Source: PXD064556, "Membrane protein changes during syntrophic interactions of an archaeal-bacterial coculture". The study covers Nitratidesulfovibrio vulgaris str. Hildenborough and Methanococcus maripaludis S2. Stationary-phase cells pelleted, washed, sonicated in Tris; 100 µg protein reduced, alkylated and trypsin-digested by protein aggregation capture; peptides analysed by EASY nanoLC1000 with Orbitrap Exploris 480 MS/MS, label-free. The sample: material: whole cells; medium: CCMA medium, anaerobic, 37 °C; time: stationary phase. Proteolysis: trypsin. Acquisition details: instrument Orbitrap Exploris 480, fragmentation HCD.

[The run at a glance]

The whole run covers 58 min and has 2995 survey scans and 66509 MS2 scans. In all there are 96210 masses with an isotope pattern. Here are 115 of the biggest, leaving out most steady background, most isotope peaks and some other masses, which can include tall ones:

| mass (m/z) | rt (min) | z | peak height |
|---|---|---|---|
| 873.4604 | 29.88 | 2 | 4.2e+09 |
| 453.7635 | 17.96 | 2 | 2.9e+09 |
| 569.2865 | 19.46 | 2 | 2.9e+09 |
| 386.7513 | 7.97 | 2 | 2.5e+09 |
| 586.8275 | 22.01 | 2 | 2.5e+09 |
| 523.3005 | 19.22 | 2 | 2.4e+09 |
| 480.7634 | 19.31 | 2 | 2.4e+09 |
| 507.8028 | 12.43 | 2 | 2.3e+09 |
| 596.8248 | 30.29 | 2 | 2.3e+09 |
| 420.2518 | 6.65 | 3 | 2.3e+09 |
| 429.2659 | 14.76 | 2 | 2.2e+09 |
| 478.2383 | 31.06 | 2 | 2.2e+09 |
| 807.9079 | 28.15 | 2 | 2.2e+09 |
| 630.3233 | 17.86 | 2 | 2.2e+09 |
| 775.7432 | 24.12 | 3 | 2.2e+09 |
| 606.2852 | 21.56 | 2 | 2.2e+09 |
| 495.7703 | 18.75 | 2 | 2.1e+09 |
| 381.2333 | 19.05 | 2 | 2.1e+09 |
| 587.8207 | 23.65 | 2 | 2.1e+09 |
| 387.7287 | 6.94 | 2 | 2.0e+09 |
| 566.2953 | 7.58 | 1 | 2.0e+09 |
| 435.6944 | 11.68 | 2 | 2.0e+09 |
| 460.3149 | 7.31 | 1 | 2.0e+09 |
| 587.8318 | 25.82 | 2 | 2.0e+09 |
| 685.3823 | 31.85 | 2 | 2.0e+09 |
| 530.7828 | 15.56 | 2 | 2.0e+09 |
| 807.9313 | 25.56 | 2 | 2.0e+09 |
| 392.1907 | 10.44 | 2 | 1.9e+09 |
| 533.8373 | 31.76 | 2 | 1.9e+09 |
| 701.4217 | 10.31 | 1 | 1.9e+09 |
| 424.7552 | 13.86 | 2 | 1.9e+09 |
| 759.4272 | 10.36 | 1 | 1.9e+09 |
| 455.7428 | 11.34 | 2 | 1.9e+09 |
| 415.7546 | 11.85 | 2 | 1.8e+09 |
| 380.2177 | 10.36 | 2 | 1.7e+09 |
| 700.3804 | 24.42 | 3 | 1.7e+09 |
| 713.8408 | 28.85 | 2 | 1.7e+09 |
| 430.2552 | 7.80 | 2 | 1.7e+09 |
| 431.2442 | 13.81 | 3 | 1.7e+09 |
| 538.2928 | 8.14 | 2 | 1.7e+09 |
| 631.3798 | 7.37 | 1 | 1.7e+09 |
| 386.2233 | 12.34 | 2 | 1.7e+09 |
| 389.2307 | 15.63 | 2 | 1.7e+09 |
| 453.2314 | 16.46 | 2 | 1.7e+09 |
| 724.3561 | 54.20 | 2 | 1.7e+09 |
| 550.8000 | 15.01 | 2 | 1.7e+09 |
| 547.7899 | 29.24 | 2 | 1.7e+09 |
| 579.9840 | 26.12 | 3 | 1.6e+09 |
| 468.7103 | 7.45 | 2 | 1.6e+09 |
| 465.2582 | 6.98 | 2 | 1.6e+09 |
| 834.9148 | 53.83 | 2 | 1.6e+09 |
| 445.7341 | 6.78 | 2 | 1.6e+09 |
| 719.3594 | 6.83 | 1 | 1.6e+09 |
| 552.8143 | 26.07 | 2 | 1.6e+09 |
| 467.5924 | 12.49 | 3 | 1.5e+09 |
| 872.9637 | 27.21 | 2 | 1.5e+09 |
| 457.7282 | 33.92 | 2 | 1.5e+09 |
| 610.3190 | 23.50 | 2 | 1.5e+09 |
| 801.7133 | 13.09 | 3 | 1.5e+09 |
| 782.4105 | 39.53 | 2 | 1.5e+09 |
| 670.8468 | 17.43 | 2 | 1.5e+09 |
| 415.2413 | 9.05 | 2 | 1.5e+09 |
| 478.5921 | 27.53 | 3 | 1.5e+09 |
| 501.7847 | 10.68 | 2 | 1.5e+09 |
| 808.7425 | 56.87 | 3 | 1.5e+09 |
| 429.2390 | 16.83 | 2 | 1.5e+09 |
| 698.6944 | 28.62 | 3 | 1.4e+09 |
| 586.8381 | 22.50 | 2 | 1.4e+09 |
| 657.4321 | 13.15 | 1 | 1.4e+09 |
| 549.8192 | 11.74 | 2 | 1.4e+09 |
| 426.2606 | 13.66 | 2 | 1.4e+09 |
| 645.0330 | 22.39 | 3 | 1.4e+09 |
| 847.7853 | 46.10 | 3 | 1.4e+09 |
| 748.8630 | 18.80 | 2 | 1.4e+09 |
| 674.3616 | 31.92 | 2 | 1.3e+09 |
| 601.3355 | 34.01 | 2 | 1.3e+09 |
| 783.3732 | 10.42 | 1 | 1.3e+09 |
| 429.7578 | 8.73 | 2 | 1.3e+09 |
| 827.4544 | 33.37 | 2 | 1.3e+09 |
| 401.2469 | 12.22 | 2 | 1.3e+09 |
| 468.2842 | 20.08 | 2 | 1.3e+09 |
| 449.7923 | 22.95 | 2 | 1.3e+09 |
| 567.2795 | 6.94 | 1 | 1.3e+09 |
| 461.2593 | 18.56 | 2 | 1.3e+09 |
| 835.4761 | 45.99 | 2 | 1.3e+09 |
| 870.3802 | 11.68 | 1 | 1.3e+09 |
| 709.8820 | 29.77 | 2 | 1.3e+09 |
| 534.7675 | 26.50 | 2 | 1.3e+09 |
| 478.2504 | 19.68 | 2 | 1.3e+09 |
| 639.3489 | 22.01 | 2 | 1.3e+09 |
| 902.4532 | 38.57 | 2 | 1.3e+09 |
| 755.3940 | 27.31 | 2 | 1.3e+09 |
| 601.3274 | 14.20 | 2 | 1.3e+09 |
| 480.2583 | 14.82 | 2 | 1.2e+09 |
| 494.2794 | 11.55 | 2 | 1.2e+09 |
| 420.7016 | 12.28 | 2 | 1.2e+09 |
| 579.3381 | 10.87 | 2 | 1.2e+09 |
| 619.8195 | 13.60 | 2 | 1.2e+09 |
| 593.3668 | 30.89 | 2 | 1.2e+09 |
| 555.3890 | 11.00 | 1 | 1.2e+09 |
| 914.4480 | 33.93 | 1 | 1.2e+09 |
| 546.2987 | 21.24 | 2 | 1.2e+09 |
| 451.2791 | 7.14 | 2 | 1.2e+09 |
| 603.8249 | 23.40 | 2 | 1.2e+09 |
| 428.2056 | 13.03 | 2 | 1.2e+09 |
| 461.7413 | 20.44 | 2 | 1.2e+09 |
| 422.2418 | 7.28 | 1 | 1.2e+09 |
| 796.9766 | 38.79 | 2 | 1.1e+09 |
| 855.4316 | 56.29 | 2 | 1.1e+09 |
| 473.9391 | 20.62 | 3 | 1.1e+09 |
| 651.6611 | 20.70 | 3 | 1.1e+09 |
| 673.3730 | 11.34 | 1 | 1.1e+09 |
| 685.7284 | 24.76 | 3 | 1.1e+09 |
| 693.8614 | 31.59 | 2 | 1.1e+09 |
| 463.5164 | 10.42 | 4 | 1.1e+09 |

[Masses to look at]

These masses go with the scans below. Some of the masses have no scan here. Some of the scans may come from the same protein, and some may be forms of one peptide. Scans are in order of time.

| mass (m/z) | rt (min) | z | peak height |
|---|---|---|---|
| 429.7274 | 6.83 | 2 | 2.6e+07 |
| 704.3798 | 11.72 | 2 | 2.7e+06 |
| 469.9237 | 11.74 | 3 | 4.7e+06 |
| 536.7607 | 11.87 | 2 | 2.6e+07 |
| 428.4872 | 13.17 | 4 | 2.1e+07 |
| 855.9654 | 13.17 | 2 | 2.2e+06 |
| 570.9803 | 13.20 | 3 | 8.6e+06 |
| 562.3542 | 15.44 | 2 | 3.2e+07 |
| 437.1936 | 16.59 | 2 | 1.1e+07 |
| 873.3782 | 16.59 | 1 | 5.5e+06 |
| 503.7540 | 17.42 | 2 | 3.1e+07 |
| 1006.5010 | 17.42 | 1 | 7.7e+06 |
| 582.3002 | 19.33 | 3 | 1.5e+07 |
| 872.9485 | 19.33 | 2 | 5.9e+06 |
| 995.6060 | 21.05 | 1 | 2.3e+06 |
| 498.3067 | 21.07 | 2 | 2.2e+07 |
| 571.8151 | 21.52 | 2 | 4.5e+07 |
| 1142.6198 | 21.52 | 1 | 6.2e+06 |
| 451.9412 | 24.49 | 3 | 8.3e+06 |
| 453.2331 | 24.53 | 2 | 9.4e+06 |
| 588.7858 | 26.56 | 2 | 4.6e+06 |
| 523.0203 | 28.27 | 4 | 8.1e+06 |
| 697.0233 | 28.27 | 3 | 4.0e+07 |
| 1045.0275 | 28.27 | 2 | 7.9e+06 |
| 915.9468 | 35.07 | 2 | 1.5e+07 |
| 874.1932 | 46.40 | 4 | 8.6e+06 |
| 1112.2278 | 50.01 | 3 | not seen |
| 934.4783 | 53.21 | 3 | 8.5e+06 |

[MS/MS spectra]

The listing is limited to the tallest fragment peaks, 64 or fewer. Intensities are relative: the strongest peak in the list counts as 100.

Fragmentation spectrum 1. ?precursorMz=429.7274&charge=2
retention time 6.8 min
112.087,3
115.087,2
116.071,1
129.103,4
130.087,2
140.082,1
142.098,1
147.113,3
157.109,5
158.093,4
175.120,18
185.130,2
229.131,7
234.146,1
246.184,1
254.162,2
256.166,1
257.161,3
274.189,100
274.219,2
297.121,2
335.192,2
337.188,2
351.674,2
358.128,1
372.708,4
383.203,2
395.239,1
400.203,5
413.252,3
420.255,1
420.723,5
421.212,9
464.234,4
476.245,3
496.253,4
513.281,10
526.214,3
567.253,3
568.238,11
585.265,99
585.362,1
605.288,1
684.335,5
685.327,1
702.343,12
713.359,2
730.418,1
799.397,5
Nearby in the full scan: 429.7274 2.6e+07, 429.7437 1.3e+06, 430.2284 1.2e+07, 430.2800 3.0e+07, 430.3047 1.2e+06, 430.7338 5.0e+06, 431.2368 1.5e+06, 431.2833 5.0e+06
Interpretation: RPESDVR
Confidence: very high, 99%
From: Carbamoyl phosphate synthase large chain (carB, Q72FQ1, Nitratidesulfovibrio vulgaris)
Peaks accounted for: 112.087 [R-NH3 immonium] | 157.109 [y(1)-H2O] | 158.093 [y(1)-NH3] | 175.120 [y(1)] | 254.162 [b(2)] | 257.161 [y(2)-NH3] | 274.189 [y(2)] | 351.674 [y(6)^2] | 383.203 [b(3)] | 420.723 [precursor-H2O^2] | 421.212 [precursor-NH3^2] | 476.245 [y(4)] | 567.253 [b(5)-H2O] | 568.238 [b(5)-NH3] | 585.265 [b(5)] | 605.288 [y(5)] | 684.335 [b(6)] | 685.327 [y(6)-NH3] | 702.343 [y(6)]

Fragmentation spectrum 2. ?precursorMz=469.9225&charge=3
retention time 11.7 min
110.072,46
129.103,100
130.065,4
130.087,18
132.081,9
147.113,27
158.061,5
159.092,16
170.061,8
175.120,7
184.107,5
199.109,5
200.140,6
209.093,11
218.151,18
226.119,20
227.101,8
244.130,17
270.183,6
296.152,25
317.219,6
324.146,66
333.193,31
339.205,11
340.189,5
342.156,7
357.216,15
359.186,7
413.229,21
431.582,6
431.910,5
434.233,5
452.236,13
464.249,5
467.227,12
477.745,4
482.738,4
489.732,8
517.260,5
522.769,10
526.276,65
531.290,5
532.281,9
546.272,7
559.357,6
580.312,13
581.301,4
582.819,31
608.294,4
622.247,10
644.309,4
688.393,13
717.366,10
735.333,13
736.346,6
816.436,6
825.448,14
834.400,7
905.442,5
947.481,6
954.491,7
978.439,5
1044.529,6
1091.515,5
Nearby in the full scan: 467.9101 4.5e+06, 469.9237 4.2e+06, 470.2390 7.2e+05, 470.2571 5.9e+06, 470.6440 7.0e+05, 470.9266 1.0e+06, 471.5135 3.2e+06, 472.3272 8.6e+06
Interpretation: DKLPEHEEIVAK
Confidence: very high, 99%
From: Carbamoyl phosphate synthase large chain (carB, Q72FQ1, Nitratidesulfovibrio vulgaris)
Peaks accounted for: 110.072 [H immonium] | 129.103 [y(1)-H2O] | 130.087 [y(1)-NH3] | 147.113 [y(1)] | 200.140 [y(2)-H2O] | 218.151 [y(2)] | 226.119 [b(2)-H2O] | 227.101 [b(2)-NH3] | 244.130 [b(2)] | 317.219 [y(3)] | 339.205 [b(3)-H2O] | 340.189 [b(3)-NH3] | 357.216 [b(3)] | 413.229 [y(7)^2] | 431.582 [y(11)^3] | 464.249 [precursor-NH3^3] | 477.745 [y(8)^2] | 489.732 [b(8)^2] | 526.276 [y(9)^2] | 546.272 [b(9)^2] | 582.819 [y(10)^2] | 622.247 [internal-PEHEE] | 688.393 [y(6)] | 735.333 [internal-PEHEEI] | 825.448 [y(7)] | 954.491 [y(8)]
Probably mixed in: WTKPKDHNSHAPMVHIYER [z=5] - 175.120 [y(1)] | 467.227 [y(3)] | 580.312 [y(4)] | 717.366 [y(5)] | 816.436 [y(6)] | 947.481 [y(7)] | 1044.529 [y(8)]

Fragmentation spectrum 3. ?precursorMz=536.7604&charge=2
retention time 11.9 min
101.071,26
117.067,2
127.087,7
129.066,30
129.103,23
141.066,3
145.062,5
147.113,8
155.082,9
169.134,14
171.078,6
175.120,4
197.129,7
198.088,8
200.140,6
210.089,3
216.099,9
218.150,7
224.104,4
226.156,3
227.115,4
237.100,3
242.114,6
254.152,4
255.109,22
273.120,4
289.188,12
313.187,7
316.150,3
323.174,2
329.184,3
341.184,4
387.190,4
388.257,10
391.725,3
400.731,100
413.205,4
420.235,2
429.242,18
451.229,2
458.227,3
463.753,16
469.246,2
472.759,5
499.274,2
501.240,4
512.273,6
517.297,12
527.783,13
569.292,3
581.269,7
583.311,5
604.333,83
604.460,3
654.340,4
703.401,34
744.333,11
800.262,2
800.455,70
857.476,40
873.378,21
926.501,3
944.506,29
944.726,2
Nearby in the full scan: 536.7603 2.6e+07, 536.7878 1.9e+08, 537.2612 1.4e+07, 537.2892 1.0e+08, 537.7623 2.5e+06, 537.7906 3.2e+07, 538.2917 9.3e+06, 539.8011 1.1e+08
Interpretation: AKEYGFSDR
Confidence: moderate, 80%
From: Carbamoyl phosphate synthase large chain (carB, Q72FQ1, Nitratidesulfovibrio vulgaris), if the peptide is right
Peaks accounted for: 175.120 [y(1)] | 200.140 [b(2)] | 273.120 [y(2)-NH3] | 329.184 [b(3)] | 501.240 [y(8)^2] | 581.269 [y(5)] | 744.333 [y(6)] | 873.378 [y(7)]
Probably mixed in: GASGPVSEVAAK [z=2] - 129.066 [b(2)] | 147.113 [y(1)] | 216.099 [b(3)] | 218.150 [y(2)] | 289.188 [y(3)] | 388.257 [y(4)] | 469.246 [b(6)] | 517.297 [y(5)] | 604.333 [y(6)] | 703.401 [y(7)] | 800.455 [y(8)] | 857.476 [y(9)] | 944.506 [y(10)]

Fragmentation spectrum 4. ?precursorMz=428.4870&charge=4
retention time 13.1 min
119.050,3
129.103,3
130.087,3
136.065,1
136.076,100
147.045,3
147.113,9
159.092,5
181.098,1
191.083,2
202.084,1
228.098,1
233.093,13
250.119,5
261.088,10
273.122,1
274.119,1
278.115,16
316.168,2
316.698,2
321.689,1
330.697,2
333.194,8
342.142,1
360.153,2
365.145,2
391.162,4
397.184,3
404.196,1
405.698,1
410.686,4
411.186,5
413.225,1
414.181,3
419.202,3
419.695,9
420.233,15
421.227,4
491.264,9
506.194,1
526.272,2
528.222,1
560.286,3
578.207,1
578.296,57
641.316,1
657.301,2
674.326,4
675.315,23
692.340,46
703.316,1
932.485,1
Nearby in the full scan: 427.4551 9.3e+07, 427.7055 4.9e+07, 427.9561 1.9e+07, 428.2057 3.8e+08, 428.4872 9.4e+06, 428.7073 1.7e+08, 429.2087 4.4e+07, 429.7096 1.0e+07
Relative to scan 2, the neutral mass is about 303.17 Da heavier. Recurring here: scan 2's y(1), y(7)^2 and y(9)^2. Shifted by that mass, divided by the ion's charge: that scan's b(8)^2 to 641.316 (b(10)^2 here).
Interpretation: FRDKLPEHEEIVAK
Confidence: high, 90%
From: Carbamoyl phosphate synthase large chain (carB, Q72FQ1, Nitratidesulfovibrio vulgaris)
Peaks accounted for: 129.103 [y(1)-H2O] | 130.087 [y(1)-NH3] | 147.113 [y(1)] | 321.689 [b(5)-H2O^2] | 330.697 [b(5)^2] | 413.225 [y(7)^2] | 419.202 [b(3)] | 526.272 [y(9)^2] | 641.316 [b(10)^2]
Probably mixed in: YNSASWK [z=2] - 278.115 [b(2)] | 333.194 [y(2)] | 365.145 [b(3)] | 491.264 [y(4)] | 578.296 [y(5)] | 692.340 [y(6)]

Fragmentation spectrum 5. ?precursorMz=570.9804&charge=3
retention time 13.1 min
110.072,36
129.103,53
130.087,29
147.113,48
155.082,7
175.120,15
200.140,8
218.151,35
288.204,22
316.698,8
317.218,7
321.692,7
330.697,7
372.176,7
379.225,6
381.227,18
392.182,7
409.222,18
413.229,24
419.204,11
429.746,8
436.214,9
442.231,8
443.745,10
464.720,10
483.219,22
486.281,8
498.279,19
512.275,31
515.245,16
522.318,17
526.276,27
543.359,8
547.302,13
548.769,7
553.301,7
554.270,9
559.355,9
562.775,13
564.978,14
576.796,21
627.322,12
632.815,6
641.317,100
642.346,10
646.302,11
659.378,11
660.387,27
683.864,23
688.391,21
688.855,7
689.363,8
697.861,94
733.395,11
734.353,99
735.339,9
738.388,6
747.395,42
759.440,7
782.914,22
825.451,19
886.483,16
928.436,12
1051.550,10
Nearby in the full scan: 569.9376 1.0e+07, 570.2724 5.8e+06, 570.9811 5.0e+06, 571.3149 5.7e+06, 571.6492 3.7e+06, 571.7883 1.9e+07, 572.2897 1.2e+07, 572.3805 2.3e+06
The same neutral mass as scan 4, in a different charge state and at about the same time. Shared peaks include scan 4's b(3), b(5)^2, b(10)^2, y(1), y(7)^2 and y(9)^2.
Interpretation: FRDKLPEHEEIVAK
Confidence: very high, 99%
From: Carbamoyl phosphate synthase large chain (carB, Q72FQ1, Nitratidesulfovibrio vulgaris)
Peaks accounted for: 110.072 [H immonium] | 129.103 [y(1)-H2O] | 130.087 [y(1)-NH3] | 147.113 [y(1)] | 200.140 [y(2)-H2O] | 218.151 [y(2)] | 317.218 [y(3)] | 321.692 [b(5)-H2O^2] | 330.697 [b(5)^2] | 372.176 [internal-EEI] | 379.225 [b(6)^2] | 413.229 [y(7)^2] | 419.204 [b(3)] | 443.745 [b(7)^2] | 512.275 [b(8)^2] | 526.276 [y(9)^2] | 547.302 [b(4)] | 564.978 [precursor-H2O^3] | 576.796 [b(9)^2] | 641.317 [b(10)^2] | 660.387 [b(5)] | 688.391 [y(6)] | 688.855 [b(11)-H2O^2] | 689.363 [b(11)-H2O^2+i] | 697.861 [b(11)^2] | 735.339 [internal-PEHEEI] | 738.388 [b(12)-H2O^2] | 747.395 [b(12)^2] | 782.914 [b(13)^2] | 825.451 [y(7)] | 886.483 [b(7)] | 1051.550 [y(9)]

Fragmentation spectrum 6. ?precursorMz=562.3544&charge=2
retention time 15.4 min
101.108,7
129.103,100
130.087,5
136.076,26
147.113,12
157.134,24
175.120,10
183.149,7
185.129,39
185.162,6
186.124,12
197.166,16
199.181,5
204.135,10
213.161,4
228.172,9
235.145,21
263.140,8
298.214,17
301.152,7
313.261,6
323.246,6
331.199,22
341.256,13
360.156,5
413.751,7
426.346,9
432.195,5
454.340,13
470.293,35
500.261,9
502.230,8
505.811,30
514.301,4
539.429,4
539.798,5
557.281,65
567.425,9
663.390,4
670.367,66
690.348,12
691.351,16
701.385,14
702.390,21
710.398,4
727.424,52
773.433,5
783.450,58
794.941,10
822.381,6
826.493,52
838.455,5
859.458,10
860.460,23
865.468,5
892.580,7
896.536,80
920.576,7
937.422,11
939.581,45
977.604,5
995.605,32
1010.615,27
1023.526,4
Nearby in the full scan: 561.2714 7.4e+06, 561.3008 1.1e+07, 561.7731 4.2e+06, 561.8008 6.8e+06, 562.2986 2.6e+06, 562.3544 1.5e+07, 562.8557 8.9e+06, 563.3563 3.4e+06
Interpretation: KVIILGGGPNR
Confidence: very high, 99%
From: Carbamoyl phosphate synthase large chain (carB, Q72FQ1, Nitratidesulfovibrio vulgaris)
Peaks accounted for: 101.108 [a(1)] | 175.120 [y(1)] | 228.172 [b(2)] | 313.261 [a(3)] | 323.246 [b(3)-H2O] | 341.256 [b(3)] | 426.346 [a(4)] | 454.340 [b(4)] | 500.261 [y(5)] | 539.429 [a(5)] | 557.281 [y(6)] | 567.425 [b(5)] | 670.367 [y(7)] | 783.450 [y(8)] | 896.536 [y(9)] | 995.605 [y(10)]
Probably mixed in: IALVGRPNVGK [z=2] - 147.113 [y(1)] | 185.129 [b(2)] | 204.135 [y(2)] | 298.214 [b(3)] | 514.301 [y(5)] | 727.424 [y(7)] | 826.493 [y(8)] | 920.576 [b(9)] | 939.581 [y(9)] | 1010.615 [y(10)]

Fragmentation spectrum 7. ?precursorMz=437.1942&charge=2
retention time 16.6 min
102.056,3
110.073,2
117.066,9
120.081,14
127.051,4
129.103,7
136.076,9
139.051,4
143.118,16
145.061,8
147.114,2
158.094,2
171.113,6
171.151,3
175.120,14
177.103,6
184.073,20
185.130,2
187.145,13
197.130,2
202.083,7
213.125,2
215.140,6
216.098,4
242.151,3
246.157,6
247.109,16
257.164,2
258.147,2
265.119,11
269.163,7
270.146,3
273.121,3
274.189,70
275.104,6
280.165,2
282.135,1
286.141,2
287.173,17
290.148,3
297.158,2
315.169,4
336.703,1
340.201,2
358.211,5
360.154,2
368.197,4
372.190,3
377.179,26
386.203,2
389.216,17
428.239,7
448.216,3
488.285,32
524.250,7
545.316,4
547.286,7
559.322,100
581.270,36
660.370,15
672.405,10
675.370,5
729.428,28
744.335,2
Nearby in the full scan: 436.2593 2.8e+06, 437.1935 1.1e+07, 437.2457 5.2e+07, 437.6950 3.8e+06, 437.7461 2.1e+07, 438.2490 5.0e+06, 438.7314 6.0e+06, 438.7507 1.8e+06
Interpretation: EYGFSDR
Confidence: very high, 99%
From: Carbamoyl phosphate synthase large chain (carB, Q72FQ1, Nitratidesulfovibrio vulgaris)
Peaks accounted for: 102.056 [a(1)] | 120.081 [F immonium] | 136.076 [Y immonium] | 158.094 [y(1)-NH3] | 175.120 [y(1)] | 265.119 [a(2)] | 273.121 [y(2)-NH3] | 275.104 [b(2)-H2O] | 282.135 [y(5)-H2O^2] | 290.148 [y(2)] | 360.154 [y(3)-NH3] | 377.179 [y(3)] | 524.250 [y(4)] | 581.270 [y(5)] | 744.335 [y(6)]
Probably mixed in: GSGLAVDVR [z=2] - 145.061 [b(2)] | 202.083 [b(3)] | 274.189 [y(2)] | 315.169 [b(4)] | 386.203 [b(5)] | 389.216 [y(3)] | 488.285 [y(4)] | 559.322 [y(5)] | 672.405 [y(6)] | 729.428 [y(7)]

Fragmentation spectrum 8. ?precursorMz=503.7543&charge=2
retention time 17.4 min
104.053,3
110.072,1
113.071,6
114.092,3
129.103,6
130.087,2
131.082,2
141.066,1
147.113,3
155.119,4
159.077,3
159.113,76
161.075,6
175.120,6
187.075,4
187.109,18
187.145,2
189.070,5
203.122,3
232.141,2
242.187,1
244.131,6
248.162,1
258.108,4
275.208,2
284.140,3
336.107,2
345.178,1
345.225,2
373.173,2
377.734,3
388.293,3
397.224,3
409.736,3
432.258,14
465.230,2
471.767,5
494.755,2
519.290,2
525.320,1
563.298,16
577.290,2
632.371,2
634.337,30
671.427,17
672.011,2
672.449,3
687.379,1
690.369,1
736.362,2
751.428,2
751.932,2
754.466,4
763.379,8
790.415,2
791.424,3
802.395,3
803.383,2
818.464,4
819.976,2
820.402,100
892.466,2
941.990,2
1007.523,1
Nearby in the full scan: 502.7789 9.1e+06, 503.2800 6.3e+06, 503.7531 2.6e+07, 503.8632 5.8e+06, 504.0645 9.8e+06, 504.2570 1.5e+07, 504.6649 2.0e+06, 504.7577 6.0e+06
Interpretation: SVGEAMSIGR
Confidence: very high, 99%
From: Carbamoyl phosphate synthase large chain (carB, Q72FQ1, Nitratidesulfovibrio vulgaris)
Peaks accounted for: 104.053 [M immonium] | 159.113 [a(2)] | 175.120 [y(1)] | 187.109 [b(2)] | 232.141 [y(2)] | 244.131 [b(3)] | 258.108 [internal-GEA] | 345.178 [a(4)] | 345.225 [y(3)] | 373.173 [b(4)] | 432.258 [y(4)] | 563.298 [y(5)] | 634.337 [y(6)] | 763.379 [y(7)] | 802.395 [y(8)-H2O] | 820.402 [y(8)]

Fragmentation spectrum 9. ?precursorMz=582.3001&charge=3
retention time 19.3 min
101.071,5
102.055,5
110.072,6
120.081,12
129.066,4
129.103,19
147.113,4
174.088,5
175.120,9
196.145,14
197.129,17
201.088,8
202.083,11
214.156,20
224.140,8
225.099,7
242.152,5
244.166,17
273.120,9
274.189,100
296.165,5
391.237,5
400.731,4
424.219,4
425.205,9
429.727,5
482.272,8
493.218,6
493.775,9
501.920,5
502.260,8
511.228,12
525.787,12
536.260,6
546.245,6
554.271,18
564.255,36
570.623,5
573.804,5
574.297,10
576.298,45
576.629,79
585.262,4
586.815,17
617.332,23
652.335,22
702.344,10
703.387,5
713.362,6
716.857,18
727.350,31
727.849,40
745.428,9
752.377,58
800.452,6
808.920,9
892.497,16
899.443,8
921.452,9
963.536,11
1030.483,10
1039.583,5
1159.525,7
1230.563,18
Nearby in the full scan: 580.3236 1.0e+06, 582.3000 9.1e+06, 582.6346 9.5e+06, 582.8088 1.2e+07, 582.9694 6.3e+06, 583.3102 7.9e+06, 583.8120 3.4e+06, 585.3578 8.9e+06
Relative to scan 1, this peptide measures about 886.44 Da heavier. The peaks in common include scan 1's y(1), y(2) and y(6).
Interpretation: QLAEMWKRPESDVR
Confidence: very high, 99%
From: Carbamoyl phosphate synthase large chain (carB, Q72FQ1, Nitratidesulfovibrio vulgaris)
Peaks accounted for: 101.071 [a(1)] | 102.055 [E immonium] | 175.120 [y(1)] | 201.088 [internal-AE] | 214.156 [a(2)] | 224.140 [b(2)-H2O] | 242.152 [b(2)] | 274.189 [y(2)] | 296.165 [b(3)-NH3] | 424.219 [b(4)-H2O] | 425.205 [b(4)-NH3] | 429.727 [y(7)^2] | 493.775 [y(8)^2] | 501.920 [y(12)^3] | 576.298 [precursor-H2O^3] | 576.629 [precursor-NH3^3] | 586.815 [y(9)^2] | 652.335 [y(10)^2] | 702.344 [y(6)] | 716.857 [y(11)^2] | 727.350 [b(12)-H2O^2] | 727.849 [b(12)-NH3^2] | 752.377 [y(12)^2] | 808.920 [y(13)^2]
Probably mixed in: NSAFKPEFPK [z=2] - 147.113 [y(1)] | 202.083 [b(2)] | 244.166 [y(2)] | 273.120 [b(3)] | 391.237 [y(3)] | 617.332 [y(5)] | 745.428 [y(6)] | 892.497 [y(7)] | 921.452 [b(8)] | 963.536 [y(8)]

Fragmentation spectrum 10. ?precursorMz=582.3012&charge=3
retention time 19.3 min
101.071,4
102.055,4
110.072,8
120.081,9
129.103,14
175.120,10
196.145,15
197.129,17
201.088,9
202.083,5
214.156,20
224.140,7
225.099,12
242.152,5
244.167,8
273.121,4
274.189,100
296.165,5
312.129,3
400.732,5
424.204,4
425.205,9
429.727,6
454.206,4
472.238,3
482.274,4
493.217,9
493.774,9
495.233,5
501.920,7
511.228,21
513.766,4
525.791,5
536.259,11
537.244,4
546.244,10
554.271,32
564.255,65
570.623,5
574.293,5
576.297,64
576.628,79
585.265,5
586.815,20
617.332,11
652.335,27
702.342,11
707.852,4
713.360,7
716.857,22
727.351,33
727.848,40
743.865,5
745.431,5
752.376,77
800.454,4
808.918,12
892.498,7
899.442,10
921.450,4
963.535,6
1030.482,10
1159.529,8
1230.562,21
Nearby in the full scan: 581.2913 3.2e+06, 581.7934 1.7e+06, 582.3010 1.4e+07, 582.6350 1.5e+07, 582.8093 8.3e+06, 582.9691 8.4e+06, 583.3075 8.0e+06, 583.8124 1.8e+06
Same precursor as scan 9 and at about the same time. The peaks in common include that scan's y(7)^2, y(8)^2, y(9)^2, y(10)^2, y(11)^2, y(12)^2, y(12)^3 and y(13)^2.
Interpretation: QLAEMWKRPESDVR
Confidence: very high, 99%
From: Carbamoyl phosphate synthase large chain (carB, Q72FQ1, Nitratidesulfovibrio vulgaris)
Peaks accounted for: 101.071 [a(1)] | 102.055 [E immonium] | 175.120 [y(1)] | 201.088 [internal-AE] | 214.156 [a(2)] | 224.140 [b(2)-H2O] | 242.152 [b(2)] | 274.189 [y(2)] | 296.165 [b(3)-NH3] | 425.205 [b(4)-NH3] | 429.727 [y(7)^2] | 493.774 [y(8)^2] | 501.920 [y(12)^3] | 513.766 [b(8)-NH3^2] | 576.297 [precursor-H2O^3] | 576.628 [precursor-NH3^3] | 586.815 [y(9)^2] | 652.335 [y(10)^2] | 702.342 [y(6)] | 707.852 [y(11)-H2O^2] | 716.857 [y(11)^2] | 727.351 [b(12)-H2O^2] | 727.848 [b(12)-NH3^2] | 743.865 [y(12)-NH3^2] | 752.376 [y(12)^2] | 808.918 [y(13)^2]
Probably mixed in: NSAFKPEFPK [z=2] - 202.083 [b(2)] | 244.167 [y(2)] | 273.121 [b(3)] | 617.332 [y(5)] | 745.431 [y(6)] | 892.498 [y(7)] | 921.450 [b(8)] | 963.535 [y(8)]

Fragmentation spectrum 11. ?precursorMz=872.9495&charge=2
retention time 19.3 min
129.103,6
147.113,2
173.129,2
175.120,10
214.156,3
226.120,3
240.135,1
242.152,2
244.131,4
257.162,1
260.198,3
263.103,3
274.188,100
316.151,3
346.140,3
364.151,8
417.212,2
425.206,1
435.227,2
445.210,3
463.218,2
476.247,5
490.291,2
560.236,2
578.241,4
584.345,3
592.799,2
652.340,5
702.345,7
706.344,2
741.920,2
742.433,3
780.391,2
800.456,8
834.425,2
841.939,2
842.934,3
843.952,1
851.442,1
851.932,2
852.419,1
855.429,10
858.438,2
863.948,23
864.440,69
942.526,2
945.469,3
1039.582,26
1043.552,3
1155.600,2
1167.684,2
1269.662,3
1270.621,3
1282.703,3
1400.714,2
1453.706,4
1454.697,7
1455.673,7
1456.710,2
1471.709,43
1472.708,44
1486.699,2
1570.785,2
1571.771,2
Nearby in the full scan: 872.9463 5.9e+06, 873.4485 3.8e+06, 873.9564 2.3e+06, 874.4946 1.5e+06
The same neutral mass as scan 10, in a different charge state and at about the same time. Shared peaks include that scan's b(2), y(1), y(2), y(6) and y(10)^2.
Interpretation: QLAEMWKRPESDVR
Confidence: very high, 99%
From: Carbamoyl phosphate synthase large chain (carB, Q72FQ1, Nitratidesulfovibrio vulgaris)
Peaks accounted for: 175.120 [y(1)] | 214.156 [a(2)] | 242.152 [b(2)] | 257.162 [y(2)-NH3] | 274.188 [y(2)] | 425.206 [b(4)-NH3] | 435.227 [b(7)-H2O^2] | 476.247 [y(4)] | 652.340 [y(10)^2] | 702.345 [y(6)] | 858.438 [y(7)] | 863.948 [precursor-H2O^2] | 864.440 [precursor-NH3^2] | 1043.552 [b(8)] | 1155.600 [y(9)-NH3] | 1269.662 [b(10)] | 1453.706 [b(12)-H2O] | 1454.697 [b(12)-NH3] | 1471.709 [b(12)] | 1472.708 [b(12)+i] | 1570.785 [b(13)]

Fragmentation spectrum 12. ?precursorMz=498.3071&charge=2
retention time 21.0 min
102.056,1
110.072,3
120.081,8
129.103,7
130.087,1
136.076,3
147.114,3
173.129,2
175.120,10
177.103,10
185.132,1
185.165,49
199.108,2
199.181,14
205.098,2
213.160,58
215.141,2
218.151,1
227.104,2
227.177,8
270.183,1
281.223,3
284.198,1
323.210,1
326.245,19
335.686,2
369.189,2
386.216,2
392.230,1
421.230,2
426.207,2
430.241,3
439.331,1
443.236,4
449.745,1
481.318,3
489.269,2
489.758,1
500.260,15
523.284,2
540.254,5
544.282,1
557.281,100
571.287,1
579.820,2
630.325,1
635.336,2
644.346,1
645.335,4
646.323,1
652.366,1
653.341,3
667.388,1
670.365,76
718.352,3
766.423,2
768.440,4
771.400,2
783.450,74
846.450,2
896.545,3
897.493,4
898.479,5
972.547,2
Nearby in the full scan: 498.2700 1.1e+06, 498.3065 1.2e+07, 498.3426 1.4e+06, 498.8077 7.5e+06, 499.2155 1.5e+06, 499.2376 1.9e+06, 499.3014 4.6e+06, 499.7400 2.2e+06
Relative to scan 6, this peptide measures about 128.09 Da lighter. The peaks in common include scan 6's y(1), y(5), y(6), y(7) and y(8). Moved by the same mass: scan 6's b(3) to 213.160 (b(2) here), b(4) to 326.245 (b(3) here), b(5) to 439.331 (b(4) here).
Interpretation: VIILGGGPNR
Confidence: very high, 99%
From: Carbamoyl phosphate synthase large chain (carB, Q72FQ1, Nitratidesulfovibrio vulgaris)
Peaks accounted for: 175.120 [y(1)] | 185.165 [a(2)] | 199.181 [internal-II-CO] | 213.160 [b(2)] | 227.177 [internal-II] | 284.198 [internal-ILG] | 326.245 [b(3)] | 335.686 [y(7)^2] | 369.189 [y(3)-NH3] | 386.216 [y(3)] | 392.230 [y(8)^2] | 426.207 [y(4)-NH3] | 439.331 [b(4)] | 443.236 [y(4)] | 500.260 [y(5)] | 540.254 [y(6)-NH3] | 557.281 [y(6)] | 653.341 [y(7)-NH3] | 670.365 [y(7)] | 766.423 [y(8)-NH3] | 783.450 [y(8)]

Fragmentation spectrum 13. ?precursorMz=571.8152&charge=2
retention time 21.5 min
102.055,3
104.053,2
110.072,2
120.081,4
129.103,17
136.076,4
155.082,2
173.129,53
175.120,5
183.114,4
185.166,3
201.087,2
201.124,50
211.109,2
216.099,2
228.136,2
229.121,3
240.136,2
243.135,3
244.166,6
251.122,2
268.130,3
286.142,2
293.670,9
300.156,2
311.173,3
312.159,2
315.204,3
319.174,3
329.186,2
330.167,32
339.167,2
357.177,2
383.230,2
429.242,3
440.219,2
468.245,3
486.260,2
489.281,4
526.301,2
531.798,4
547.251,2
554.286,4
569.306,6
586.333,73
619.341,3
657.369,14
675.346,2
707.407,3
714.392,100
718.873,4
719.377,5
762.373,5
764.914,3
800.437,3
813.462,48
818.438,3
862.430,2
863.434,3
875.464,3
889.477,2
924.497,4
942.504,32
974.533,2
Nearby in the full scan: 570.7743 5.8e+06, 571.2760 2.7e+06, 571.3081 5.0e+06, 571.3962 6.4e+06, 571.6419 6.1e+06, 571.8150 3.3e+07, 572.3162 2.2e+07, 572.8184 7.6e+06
Interpretation: SLEVGAPGLGSR
Confidence: very high, 99%
From: Carbamoyl phosphate synthase large chain (carB, Q72FQ1, Nitratidesulfovibrio vulgaris)
Peaks accounted for: 102.055 [E immonium] | 155.082 [internal-PG] | 173.129 [a(2)] | 175.120 [y(1)] | 183.114 [b(2)-H2O] | 201.124 [b(2)] | 211.109 [internal-EV-H2O] | 228.136 [internal-VGA] | 229.121 [internal-EV] | 243.135 [internal-LE] | 268.130 [internal-EVG-H2O] | 286.142 [internal-EVG] | 293.670 [y(6)^2] | 312.159 [b(3)-H2O] | 319.174 [y(3)] | 329.186 [y(7)^2] | 330.167 [b(3)] | 357.177 [internal-EVGA] | 468.245 [b(5)-H2O] | 486.260 [b(5)] | 489.281 [y(5)] | 569.306 [y(6)-NH3] | 586.333 [y(6)] | 657.369 [y(7)] | 714.392 [y(8)] | 813.462 [y(9)] | 924.497 [y(10)-H2O] | 942.504 [y(10)]
Probably mixed in: FKAEVYVLSKEEGGR [z=3] - 547.251 [y(5)] | 675.346 [y(6)] | 762.373 [y(7)] | 875.464 [y(8)] | 974.533 [y(9)]

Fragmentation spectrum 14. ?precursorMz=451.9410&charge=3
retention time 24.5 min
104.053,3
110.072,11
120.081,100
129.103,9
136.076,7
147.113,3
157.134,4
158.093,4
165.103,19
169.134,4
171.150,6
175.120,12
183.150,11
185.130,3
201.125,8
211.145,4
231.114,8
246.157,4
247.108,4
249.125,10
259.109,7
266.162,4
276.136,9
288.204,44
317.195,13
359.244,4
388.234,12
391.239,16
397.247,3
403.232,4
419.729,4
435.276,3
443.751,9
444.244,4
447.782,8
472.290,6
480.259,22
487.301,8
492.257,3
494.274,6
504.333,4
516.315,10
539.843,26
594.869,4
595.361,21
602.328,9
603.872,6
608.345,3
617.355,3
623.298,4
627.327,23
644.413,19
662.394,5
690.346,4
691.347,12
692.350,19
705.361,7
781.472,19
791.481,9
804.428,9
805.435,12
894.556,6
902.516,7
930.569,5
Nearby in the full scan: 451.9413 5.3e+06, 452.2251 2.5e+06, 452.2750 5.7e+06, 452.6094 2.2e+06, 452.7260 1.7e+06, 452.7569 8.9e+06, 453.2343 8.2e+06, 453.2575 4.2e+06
Interpretation: FQALIHKLDLR
Confidence: very high, 99%
From: Carbamoyl phosphate synthase large chain (carB, Q72FQ1, Nitratidesulfovibrio vulgaris)
Peaks accounted for: 110.072 [H immonium] | 120.081 [F immonium] | 157.134 [internal-AL-CO] | 158.093 [y(1)-NH3] | 175.120 [y(1)] | 185.130 [internal-AL] | 259.109 [b(2)-NH3] | 266.162 [internal-HK] | 276.136 [b(2)] | 288.204 [y(2)] | 391.239 [y(6)^2] | 403.232 [y(3)] | 435.276 [internal-ALIH] | 447.782 [y(7)^2] | 494.274 [internal-HKLD] | 516.315 [y(4)] | 539.843 [y(9)^2] | 594.869 [y(10)-H2O^2] | 595.361 [y(10)-NH3^2] | 603.872 [y(10)^2] | 644.413 [y(5)] | 781.472 [y(6)] | 894.556 [y(7)]

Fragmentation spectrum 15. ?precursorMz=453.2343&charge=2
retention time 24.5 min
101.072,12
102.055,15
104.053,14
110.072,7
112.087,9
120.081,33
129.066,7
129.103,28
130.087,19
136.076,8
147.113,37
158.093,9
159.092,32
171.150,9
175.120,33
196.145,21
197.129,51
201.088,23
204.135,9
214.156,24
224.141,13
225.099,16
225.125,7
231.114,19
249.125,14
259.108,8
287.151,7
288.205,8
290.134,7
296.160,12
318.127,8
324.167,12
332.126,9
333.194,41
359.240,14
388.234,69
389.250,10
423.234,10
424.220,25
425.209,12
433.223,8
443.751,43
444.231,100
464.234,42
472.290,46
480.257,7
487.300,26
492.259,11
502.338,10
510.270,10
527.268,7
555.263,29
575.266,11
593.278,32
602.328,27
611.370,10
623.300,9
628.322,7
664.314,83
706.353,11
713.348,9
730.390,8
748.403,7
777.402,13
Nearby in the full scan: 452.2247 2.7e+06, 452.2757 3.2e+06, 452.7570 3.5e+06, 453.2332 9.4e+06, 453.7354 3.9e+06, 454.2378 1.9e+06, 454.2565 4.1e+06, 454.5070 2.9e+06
Interpretation: QLAEMWK
Confidence: very high, 99%
From: Carbamoyl phosphate synthase large chain (carB, Q72FQ1, Nitratidesulfovibrio vulgaris)
Peaks accounted for: 101.072 [a(1)] | 102.055 [E immonium] | 104.053 [M immonium] | 129.103 [y(1)-H2O] | 130.087 [y(1)-NH3] | 147.113 [y(1)] | 159.092 [W immonium] | 201.088 [internal-AE] | 214.156 [a(2)] | 224.141 [b(2)-H2O] | 225.125 [b(2)-NH3] | 290.134 [internal-MW-CO] | 296.160 [b(3)-NH3] | 318.127 [internal-MW] | 332.126 [internal-AEM] | 333.194 [y(2)] | 424.220 [b(4)-H2O] | 425.209 [b(4)-NH3] | 444.231 [precursor-H2O^2] | 464.234 [y(3)] | 555.263 [b(5)-H2O] | 575.266 [y(4)-H2O] | 593.278 [y(4)] | 664.314 [y(5)] | 777.402 [y(6)]

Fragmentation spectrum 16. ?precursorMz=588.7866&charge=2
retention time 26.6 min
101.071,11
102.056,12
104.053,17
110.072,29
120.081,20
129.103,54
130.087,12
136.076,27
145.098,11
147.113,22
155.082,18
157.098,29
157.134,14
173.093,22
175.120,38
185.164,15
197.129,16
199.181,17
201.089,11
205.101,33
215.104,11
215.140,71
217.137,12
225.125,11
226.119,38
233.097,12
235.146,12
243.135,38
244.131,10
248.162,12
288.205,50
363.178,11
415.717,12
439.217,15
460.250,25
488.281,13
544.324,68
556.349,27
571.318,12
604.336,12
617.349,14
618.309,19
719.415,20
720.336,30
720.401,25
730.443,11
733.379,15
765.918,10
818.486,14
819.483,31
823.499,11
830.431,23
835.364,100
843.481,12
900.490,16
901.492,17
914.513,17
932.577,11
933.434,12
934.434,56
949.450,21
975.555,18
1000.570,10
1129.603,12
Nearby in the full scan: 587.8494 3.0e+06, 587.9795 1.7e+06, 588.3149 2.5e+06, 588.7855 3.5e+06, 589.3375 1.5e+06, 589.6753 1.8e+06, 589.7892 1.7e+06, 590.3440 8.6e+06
Interpretation: ELVDMEGDLR
Confidence: very high, 99%
From: Carbamoyl phosphate synthase large chain (carB, Q72FQ1, Nitratidesulfovibrio vulgaris)
Peaks accounted for: 102.056 [a(1)] | 104.053 [M immonium] | 175.120 [y(1)] | 215.140 [a(2)] | 225.125 [b(2)-H2O] | 243.135 [b(2)] | 288.205 [y(2)] | 439.217 [b(4)-H2O] | 460.250 [y(4)] | 720.336 [y(6)] | 835.364 [y(7)] | 934.434 [y(8)]
Probably mixed in: ATALVYPALAGK [z=2] - 147.113 [y(1)] | 173.093 [b(2)] | 244.131 [b(3)] | 556.349 [y(6)] | 719.415 [y(7)] | 818.486 [y(8)]

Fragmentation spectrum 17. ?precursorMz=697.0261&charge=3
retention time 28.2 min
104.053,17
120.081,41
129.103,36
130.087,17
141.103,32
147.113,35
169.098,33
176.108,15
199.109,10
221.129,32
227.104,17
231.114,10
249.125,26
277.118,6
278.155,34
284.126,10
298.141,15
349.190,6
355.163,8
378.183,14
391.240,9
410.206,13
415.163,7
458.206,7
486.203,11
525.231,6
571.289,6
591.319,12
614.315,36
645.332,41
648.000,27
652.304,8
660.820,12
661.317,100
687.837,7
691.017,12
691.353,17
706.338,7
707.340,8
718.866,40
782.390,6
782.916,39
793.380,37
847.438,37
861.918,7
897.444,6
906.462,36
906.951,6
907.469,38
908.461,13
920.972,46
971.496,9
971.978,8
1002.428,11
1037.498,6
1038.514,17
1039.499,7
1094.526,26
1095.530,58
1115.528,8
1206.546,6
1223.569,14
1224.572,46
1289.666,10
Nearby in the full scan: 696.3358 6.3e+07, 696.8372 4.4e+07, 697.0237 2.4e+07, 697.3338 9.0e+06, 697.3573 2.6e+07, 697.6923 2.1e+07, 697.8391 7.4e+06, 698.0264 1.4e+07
Interpretation: FTFEKFPGARDELTTAMK
Confidence: very high, 99%
From: Carbamoyl phosphate synthase large chain (carB, Q72FQ1, Nitratidesulfovibrio vulgaris)
Peaks accounted for: 104.053 [M immonium] | 120.081 [F immonium] | 129.103 [y(1)-H2O] | 130.087 [y(1)-NH3] | 147.113 [y(1)] | 221.129 [a(2)] | 231.114 [b(2)-H2O] | 249.125 [b(2)] | 277.118 [internal-FE] | 278.155 [y(2)] | 349.190 [y(3)] | 378.183 [b(3)-H2O] | 614.315 [y(16)^3] | 645.332 [y(12)^2] | 648.000 [y(17)^3] | 691.017 [precursor-H2O^3] | 691.353 [precursor-NH3^3] | 718.866 [y(13)^2] | 782.390 [b(6)-H2O] | 782.916 [y(14)^2] | 847.438 [y(15)^2] | 906.462 [b(16)^2] | 920.972 [y(16)^2] | 971.496 [y(17)^2] | 971.978 [b(17)^2] | 1289.666 [y(12)]
Probably mixed in: APEGMLSDAEIMK [z=2] - 169.098 [b(2)] | 298.141 [b(3)] | 355.163 [b(4)] | 391.240 [y(3)] | 486.203 [b(5)] | 591.319 [y(5)] | 793.380 [y(7)] | 1094.526 [y(10)] | 1223.569 [y(11)]

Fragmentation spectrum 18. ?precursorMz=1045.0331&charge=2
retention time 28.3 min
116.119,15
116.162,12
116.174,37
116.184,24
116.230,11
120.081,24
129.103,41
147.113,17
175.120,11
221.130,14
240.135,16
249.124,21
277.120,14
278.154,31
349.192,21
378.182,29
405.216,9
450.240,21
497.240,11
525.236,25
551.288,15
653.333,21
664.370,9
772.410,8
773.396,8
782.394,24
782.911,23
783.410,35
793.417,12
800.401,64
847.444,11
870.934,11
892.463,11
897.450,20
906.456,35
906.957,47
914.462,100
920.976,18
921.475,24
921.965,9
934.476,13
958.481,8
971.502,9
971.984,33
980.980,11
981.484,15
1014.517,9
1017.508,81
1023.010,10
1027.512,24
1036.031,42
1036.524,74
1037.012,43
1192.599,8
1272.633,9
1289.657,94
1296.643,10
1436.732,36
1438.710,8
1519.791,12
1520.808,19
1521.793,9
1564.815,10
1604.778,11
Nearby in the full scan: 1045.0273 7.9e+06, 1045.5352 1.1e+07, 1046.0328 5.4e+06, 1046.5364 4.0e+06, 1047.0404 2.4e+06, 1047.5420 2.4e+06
Same neutral mass as scan 17, in a different charge state and at about the same time. Recurring here: scan 17's y(1), y(2), y(3), y(12), y(14)^2, y(15)^2, y(16)^2 and y(17)^2.
Interpretation: FTFEKFPGARDELTTAMK
Confidence: very high, 99%
From: Carbamoyl phosphate synthase large chain (carB, Q72FQ1, Nitratidesulfovibrio vulgaris)
Peaks accounted for: 120.081 [F immonium] | 129.103 [y(1)-H2O] | 147.113 [y(1)] | 221.130 [a(2)] | 249.124 [b(2)] | 277.120 [internal-FE] | 278.154 [y(2)] | 349.192 [y(3)] | 378.182 [b(3)-H2O] | 405.216 [internal-FEK] | 450.240 [y(4)] | 497.240 [a(4)] | 525.236 [b(4)] | 551.288 [y(5)] | 653.333 [b(5)] | 664.370 [y(6)] | 772.410 [a(6)] | 782.394 [b(6)-H2O] | 782.911 [y(14)^2] | 783.410 [y(14)^2+i] | 793.417 [y(7)] | 800.401 [b(6)] | 847.444 [y(15)^2] | 870.934 [b(15)^2] | 897.450 [b(7)] | 906.456 [b(16)^2] | 906.957 [b(16)^2+i] | 920.976 [y(16)^2] | 921.475 [y(16)^2+i] | 971.502 [y(17)^2] | 971.984 [b(17)^2] | 1036.031 [precursor-H2O^2] | 1036.524 [precursor-NH3^2] | 1192.599 [y(11)] | 1272.633 [y(12)-NH3] | 1289.657 [y(12)] | 1296.643 [b(11)] | 1436.732 [y(13)] | 1564.815 [y(14)]

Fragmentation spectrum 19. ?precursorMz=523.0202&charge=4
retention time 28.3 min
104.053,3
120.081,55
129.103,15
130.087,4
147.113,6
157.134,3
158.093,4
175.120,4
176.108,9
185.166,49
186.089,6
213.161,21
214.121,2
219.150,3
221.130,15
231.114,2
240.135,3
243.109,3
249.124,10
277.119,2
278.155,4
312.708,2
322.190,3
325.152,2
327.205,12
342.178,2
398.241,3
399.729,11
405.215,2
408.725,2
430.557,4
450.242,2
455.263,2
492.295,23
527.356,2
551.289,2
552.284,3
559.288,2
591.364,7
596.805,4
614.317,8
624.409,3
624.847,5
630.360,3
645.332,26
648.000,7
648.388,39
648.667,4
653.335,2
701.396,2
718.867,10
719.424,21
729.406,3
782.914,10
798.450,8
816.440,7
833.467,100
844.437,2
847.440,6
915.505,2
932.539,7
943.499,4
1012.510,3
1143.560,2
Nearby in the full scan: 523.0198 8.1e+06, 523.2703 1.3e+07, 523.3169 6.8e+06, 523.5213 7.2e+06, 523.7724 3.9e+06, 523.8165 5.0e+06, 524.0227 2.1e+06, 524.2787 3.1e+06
Same neutral mass as scan 18, at another charge and at about the same time. Recurring here: scan 18's b(2), b(5), y(1), y(2), y(4), y(5), y(14)^2 and y(15)^2.
Interpretation: FTFEKFPGARDELTTAMK
Confidence: very high, 99%
From: Carbamoyl phosphate synthase large chain (carB, Q72FQ1, Nitratidesulfovibrio vulgaris)
Peaks accounted for: 104.053 [M immonium] | 120.081 [F immonium] | 129.103 [y(1)-H2O] | 130.087 [y(1)-NH3] | 147.113 [y(1)] | 221.130 [a(2)] | 231.114 [b(2)-H2O] | 249.124 [b(2)] | 278.155 [y(2)] | 405.215 [internal-FEK] | 430.557 [y(12)^3] | 450.242 [y(4)] | 551.289 [y(5)] | 552.284 [internal-FEKF] | 559.288 [y(10)-H2O^2] | 596.805 [y(11)^2] | 614.317 [y(16)^3] | 645.332 [y(12)^2] | 648.000 [y(17)^3] | 653.335 [b(5)] | 718.867 [y(13)^2] | 782.914 [y(14)^2] | 847.440 [y(15)^2]
Probably mixed in: LVNAGVGIFR [z=2] - 175.120 [y(1)] | 213.161 [b(2)] | 322.190 [y(2)] | 327.205 [b(3)] | 398.241 [b(4)] | 455.263 [b(5)] | 492.295 [y(4)] | 591.364 [y(5)] | 648.388 [y(6)] | 719.424 [y(7)] | 833.467 [y(8)] | 932.539 [y(9)]

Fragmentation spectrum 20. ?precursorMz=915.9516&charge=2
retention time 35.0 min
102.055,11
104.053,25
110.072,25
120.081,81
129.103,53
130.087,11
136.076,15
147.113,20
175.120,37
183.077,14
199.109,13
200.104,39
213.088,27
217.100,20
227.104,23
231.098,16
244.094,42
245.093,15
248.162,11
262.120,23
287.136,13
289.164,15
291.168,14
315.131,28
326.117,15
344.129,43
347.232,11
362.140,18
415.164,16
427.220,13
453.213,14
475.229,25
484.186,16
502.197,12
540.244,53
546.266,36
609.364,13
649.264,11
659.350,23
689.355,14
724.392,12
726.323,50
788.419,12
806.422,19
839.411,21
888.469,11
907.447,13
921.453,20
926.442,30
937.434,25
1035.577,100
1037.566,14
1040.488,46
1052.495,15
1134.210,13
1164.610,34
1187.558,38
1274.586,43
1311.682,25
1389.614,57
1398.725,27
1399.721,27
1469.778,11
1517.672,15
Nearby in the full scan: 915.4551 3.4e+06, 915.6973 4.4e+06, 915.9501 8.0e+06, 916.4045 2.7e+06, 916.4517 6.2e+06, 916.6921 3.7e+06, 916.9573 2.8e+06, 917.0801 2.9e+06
Interpretation: ETMASFEPTIDYVVTK
Confidence: very high, 99%
From: Carbamoyl phosphate synthase large chain (carB, Q72FQ1, Nitratidesulfovibrio vulgaris)
Peaks accounted for: 102.055 [a(1)] | 104.053 [M immonium] | 120.081 [F immonium] | 129.103 [y(1)-H2O] | 130.087 [y(1)-NH3] | 136.076 [Y immonium] | 147.113 [y(1)] | 213.088 [b(2)-H2O] | 231.098 [b(2)] | 248.162 [y(2)] | 344.129 [b(3)-H2O] | 347.232 [y(3)] | 362.140 [b(3)] | 415.164 [b(4)-H2O] | 427.220 [internal-PTID] | 502.197 [b(5)-H2O] | 609.364 [y(5)] | 649.264 [b(6)-H2O] | 689.355 [internal-PTIDYV] | 724.392 [y(6)] | 907.447 [precursor-NH3^2] | 1035.577 [y(9)] | 1164.610 [y(10)] | 1311.682 [y(11)] | 1398.725 [y(12)] | 1399.721 [y(12)+i]

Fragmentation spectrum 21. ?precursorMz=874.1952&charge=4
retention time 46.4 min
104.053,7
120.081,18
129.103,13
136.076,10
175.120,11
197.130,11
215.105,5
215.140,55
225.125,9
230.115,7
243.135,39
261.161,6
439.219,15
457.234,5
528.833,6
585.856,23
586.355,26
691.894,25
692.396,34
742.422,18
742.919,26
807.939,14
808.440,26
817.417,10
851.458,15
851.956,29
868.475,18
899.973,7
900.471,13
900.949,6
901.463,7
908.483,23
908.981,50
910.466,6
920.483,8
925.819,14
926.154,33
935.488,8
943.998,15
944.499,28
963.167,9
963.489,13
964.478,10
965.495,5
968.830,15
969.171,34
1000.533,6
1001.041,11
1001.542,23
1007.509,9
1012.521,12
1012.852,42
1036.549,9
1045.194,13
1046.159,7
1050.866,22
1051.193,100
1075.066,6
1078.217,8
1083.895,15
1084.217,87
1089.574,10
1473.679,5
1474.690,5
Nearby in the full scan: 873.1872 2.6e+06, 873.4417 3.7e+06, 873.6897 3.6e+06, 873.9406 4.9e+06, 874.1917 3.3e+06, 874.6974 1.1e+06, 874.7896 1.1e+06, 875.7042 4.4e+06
Interpretation: ELVDMEGDLRDFALANSMTPDNGELVTLLRR via the M+3 peak
Confidence: moderate, 70%
Could also be: ELVDMEGDLRDFALAN(deam)SMTPDNGELVTLLRR via the M+2 peak (very low, 15%)
From: Carbamoyl phosphate synthase large chain (carB, Q72FQ1, Nitratidesulfovibrio vulgaris)
Peaks accounted for (first sequence): 104.053 [M immonium] | 120.081 [F immonium] | 175.120 [y(1)] | 215.140 [a(2)] | 225.125 [b(2)-H2O] | 243.135 [b(2)] | 439.219 [b(4)-H2O] | 457.234 [b(4)] | 528.833 [y(9)^2] | 585.856 [y(10)^2] | 586.355 [y(10)^2+i] | 691.894 [y(12)^2] | 692.396 [y(12)^2+i] | 742.422 [y(13)^2] | 742.919 [y(13)^2+i] | 807.939 [y(14)^2] | 808.440 [y(14)^2+i] | 851.458 [y(15)^2] | 851.956 [y(15)^2+i] | 899.973 [y(16)-NH3^2] | 900.471 [y(16)-NH3^2+i] | 908.483 [y(16)^2] | 908.981 [y(16)^2+i] | 935.488 [y(17)-NH3^2] | 943.998 [y(17)^2] | 944.499 [y(17)^2+i] | 1000.533 [y(18)^2] | 1001.041 [y(18)^2+i] | 1001.542 [y(18)^2+2i] | 1473.679 [b(13)-H2O] | 1474.690 [b(13)-H2O+i]

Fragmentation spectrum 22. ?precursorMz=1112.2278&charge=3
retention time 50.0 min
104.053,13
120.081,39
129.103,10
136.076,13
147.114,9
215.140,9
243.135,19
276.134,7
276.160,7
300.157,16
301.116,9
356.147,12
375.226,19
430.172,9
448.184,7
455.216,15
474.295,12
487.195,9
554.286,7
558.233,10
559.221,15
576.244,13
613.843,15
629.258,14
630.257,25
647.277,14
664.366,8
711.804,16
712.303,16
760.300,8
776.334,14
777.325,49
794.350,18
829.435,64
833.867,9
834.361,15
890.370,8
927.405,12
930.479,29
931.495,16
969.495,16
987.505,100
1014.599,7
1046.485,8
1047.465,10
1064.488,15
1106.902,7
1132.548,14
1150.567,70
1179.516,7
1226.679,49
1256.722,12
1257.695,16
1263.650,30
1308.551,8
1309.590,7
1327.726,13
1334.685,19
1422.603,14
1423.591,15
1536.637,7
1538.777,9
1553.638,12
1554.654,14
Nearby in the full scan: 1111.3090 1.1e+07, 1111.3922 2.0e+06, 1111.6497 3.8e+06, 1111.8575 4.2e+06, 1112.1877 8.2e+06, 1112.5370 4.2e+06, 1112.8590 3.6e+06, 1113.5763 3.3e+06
Interpretation: ELVDMEGDLRDFALANSMTPDNGELVTLLR
Confidence: low, 60%
From: Carbamoyl phosphate synthase large chain (carB, Q72FQ1, Nitratidesulfovibrio vulgaris), if the peptide is right
Peaks accounted for: 104.053 [M immonium] | 120.081 [F immonium] | 215.140 [a(2)] | 243.135 [b(2)] | 613.843 [y(11)^2] | 664.366 [y(12)^2] | 1014.599 [y(9)] | 1046.485 [b(19)-NH3^2] | 1226.679 [y(11)] | 1327.726 [y(12)]
Probably mixed in: EGNFGAAFGNVDENMLEGFALYGTPEEVVEK [z=3] - 147.114 [y(1)] | 301.116 [b(3)] | 375.226 [y(3)] | 448.184 [b(4)] | 474.295 [y(4)] | 576.244 [b(6)] | 647.277 [b(7)] | 794.350 [b(8)] | 829.435 [y(7)] | 930.479 [y(8)] | 987.505 [y(9)] | 1064.488 [b(11)] | 1150.567 [y(10)] | 1179.516 [b(12)] | 1263.650 [y(11)] | 1308.551 [b(13)] | 1334.685 [y(12)] | 1422.603 [b(14)] | 1538.777 [y(14)] | 1553.638 [b(15)]

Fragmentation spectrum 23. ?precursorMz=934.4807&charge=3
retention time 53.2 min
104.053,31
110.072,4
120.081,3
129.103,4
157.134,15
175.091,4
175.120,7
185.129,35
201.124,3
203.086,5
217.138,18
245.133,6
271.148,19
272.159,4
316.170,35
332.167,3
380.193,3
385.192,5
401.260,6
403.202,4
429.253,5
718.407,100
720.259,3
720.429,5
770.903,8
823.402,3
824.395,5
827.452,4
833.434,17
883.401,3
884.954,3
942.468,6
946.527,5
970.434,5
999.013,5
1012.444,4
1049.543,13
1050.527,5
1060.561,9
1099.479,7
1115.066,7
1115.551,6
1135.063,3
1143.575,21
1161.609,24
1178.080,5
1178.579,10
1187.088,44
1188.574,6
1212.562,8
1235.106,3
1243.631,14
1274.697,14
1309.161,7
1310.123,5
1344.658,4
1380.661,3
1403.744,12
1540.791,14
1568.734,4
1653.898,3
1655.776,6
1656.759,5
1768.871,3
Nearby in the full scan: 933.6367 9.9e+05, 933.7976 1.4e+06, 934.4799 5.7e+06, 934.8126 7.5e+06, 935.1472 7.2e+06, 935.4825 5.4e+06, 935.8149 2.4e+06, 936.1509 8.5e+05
Interpretation: LAMLSGMTIDDIHEITNIDPWFLR
Confidence: very high, 99%
From: Carbamoyl phosphate synthase large chain (carB, Q72FQ1, Nitratidesulfovibrio vulgaris)
Peaks accounted for: 104.053 [M immonium] | 110.072 [H immonium] | 120.081 [F immonium] | 157.134 [a(2)] | 175.091 [internal-AM-CO] | 175.120 [y(1)] | 185.129 [b(2)] | 201.124 [internal-LS] | 203.086 [internal-AM] | 217.138 [internal-ML-CO] | 245.133 [internal-ML] | 316.170 [b(3)] | 332.167 [internal-MLS] | 380.193 [internal-IHE] | 401.260 [a(4)] | 403.202 [internal-AMLS] | 429.253 [b(4)] | 718.407 [y(5)] | 770.903 [y(12)^2] | 827.452 [y(13)^2] | 833.434 [y(6)] | 884.954 [y(14)^2] | 942.468 [y(15)^2] | 946.527 [y(7)] | 999.013 [y(16)^2] | 1049.543 [y(17)^2] | 1060.561 [y(8)] | 1115.066 [y(18)^2] | 1135.063 [y(19)-NH3^2] | 1143.575 [y(19)^2] | 1161.609 [y(9)] | 1178.080 [y(20)-H2O^2] | 1178.579 [y(20)-NH3^2] | 1187.088 [y(20)^2] | 1235.106 [y(21)-NH3^2] | 1243.631 [y(21)^2] | 1274.697 [y(10)] | 1309.161 [y(22)^2] | 1344.658 [y(23)^2] | 1380.661 [b(13)-H2O] | 1403.744 [y(11)] | 1540.791 [y(12)] | 1653.898 [y(13)] | 1768.871 [y(14)]

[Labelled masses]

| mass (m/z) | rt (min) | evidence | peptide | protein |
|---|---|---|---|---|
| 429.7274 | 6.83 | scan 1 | RPESDVR | carB |
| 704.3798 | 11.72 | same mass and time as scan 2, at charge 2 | DKLPEHEEIVAK | carB |
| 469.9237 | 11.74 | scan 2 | DKLPEHEEIVAK | carB |
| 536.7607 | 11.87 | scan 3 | AKEYGFSDR (uncertain) | carB, if the peptide is right |
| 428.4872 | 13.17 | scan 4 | FRDKLPEHEEIVAK | carB |
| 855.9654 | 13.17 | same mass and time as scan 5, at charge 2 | FRDKLPEHEEIVAK | carB |
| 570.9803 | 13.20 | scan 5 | FRDKLPEHEEIVAK | carB |
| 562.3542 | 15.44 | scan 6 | KVIILGGGPNR | carB |
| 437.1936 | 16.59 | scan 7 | EYGFSDR | carB |
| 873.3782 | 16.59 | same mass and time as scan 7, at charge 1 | EYGFSDR | carB |
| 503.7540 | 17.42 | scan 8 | SVGEAMSIGR | carB |
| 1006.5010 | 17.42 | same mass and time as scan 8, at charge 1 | SVGEAMSIGR | carB |
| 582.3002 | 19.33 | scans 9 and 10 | QLAEMWKRPESDVR | carB |
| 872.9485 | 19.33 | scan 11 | QLAEMWKRPESDVR | carB |
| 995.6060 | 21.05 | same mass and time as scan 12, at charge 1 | VIILGGGPNR | carB |
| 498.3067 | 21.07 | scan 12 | VIILGGGPNR | carB |
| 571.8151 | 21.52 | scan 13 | SLEVGAPGLGSR | carB |
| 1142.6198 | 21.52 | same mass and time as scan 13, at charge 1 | SLEVGAPGLGSR | carB |
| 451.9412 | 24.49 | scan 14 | FQALIHKLDLR | carB |
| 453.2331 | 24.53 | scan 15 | QLAEMWK | carB |
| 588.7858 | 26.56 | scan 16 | ELVDMEGDLR | carB |
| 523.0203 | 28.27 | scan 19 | FTFEKFPGARDELTTAMK | carB |
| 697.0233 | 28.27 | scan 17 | FTFEKFPGARDELTTAMK | carB |
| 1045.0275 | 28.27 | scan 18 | FTFEKFPGARDELTTAMK | carB |
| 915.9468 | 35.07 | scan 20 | ETMASFEPTIDYVVTK | carB |
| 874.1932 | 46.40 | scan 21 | ELVDMEGDLRDFALANSMTPDNGELVTLLRR via the M+3 peak (uncertain) | carB |
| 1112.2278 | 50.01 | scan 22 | ELVDMEGDLRDFALANSMTPDNGELVTLLR (uncertain) | carB, if the peptide is right |
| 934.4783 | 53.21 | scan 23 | LAMLSGMTIDDIHEITNIDPWFLR | carB |

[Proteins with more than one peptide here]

- Scans 1, 2, 4, 5, 6, 7, 8, 9, 10, 11, 12, 13, 14, 15, 16, 17, 18, 19, 20, 21 and 23: 16 peptides of Carbamoyl phosphate synthase large chain (carB, Q72FQ1, Nitratidesulfovibrio vulgaris). These scans cover residues 342-357, 361-388, 400-425, 439-462, 466-496, 499-519, 565-575 and 682-692 of its 1077 residues. Scans 3 and 22 may belong here too.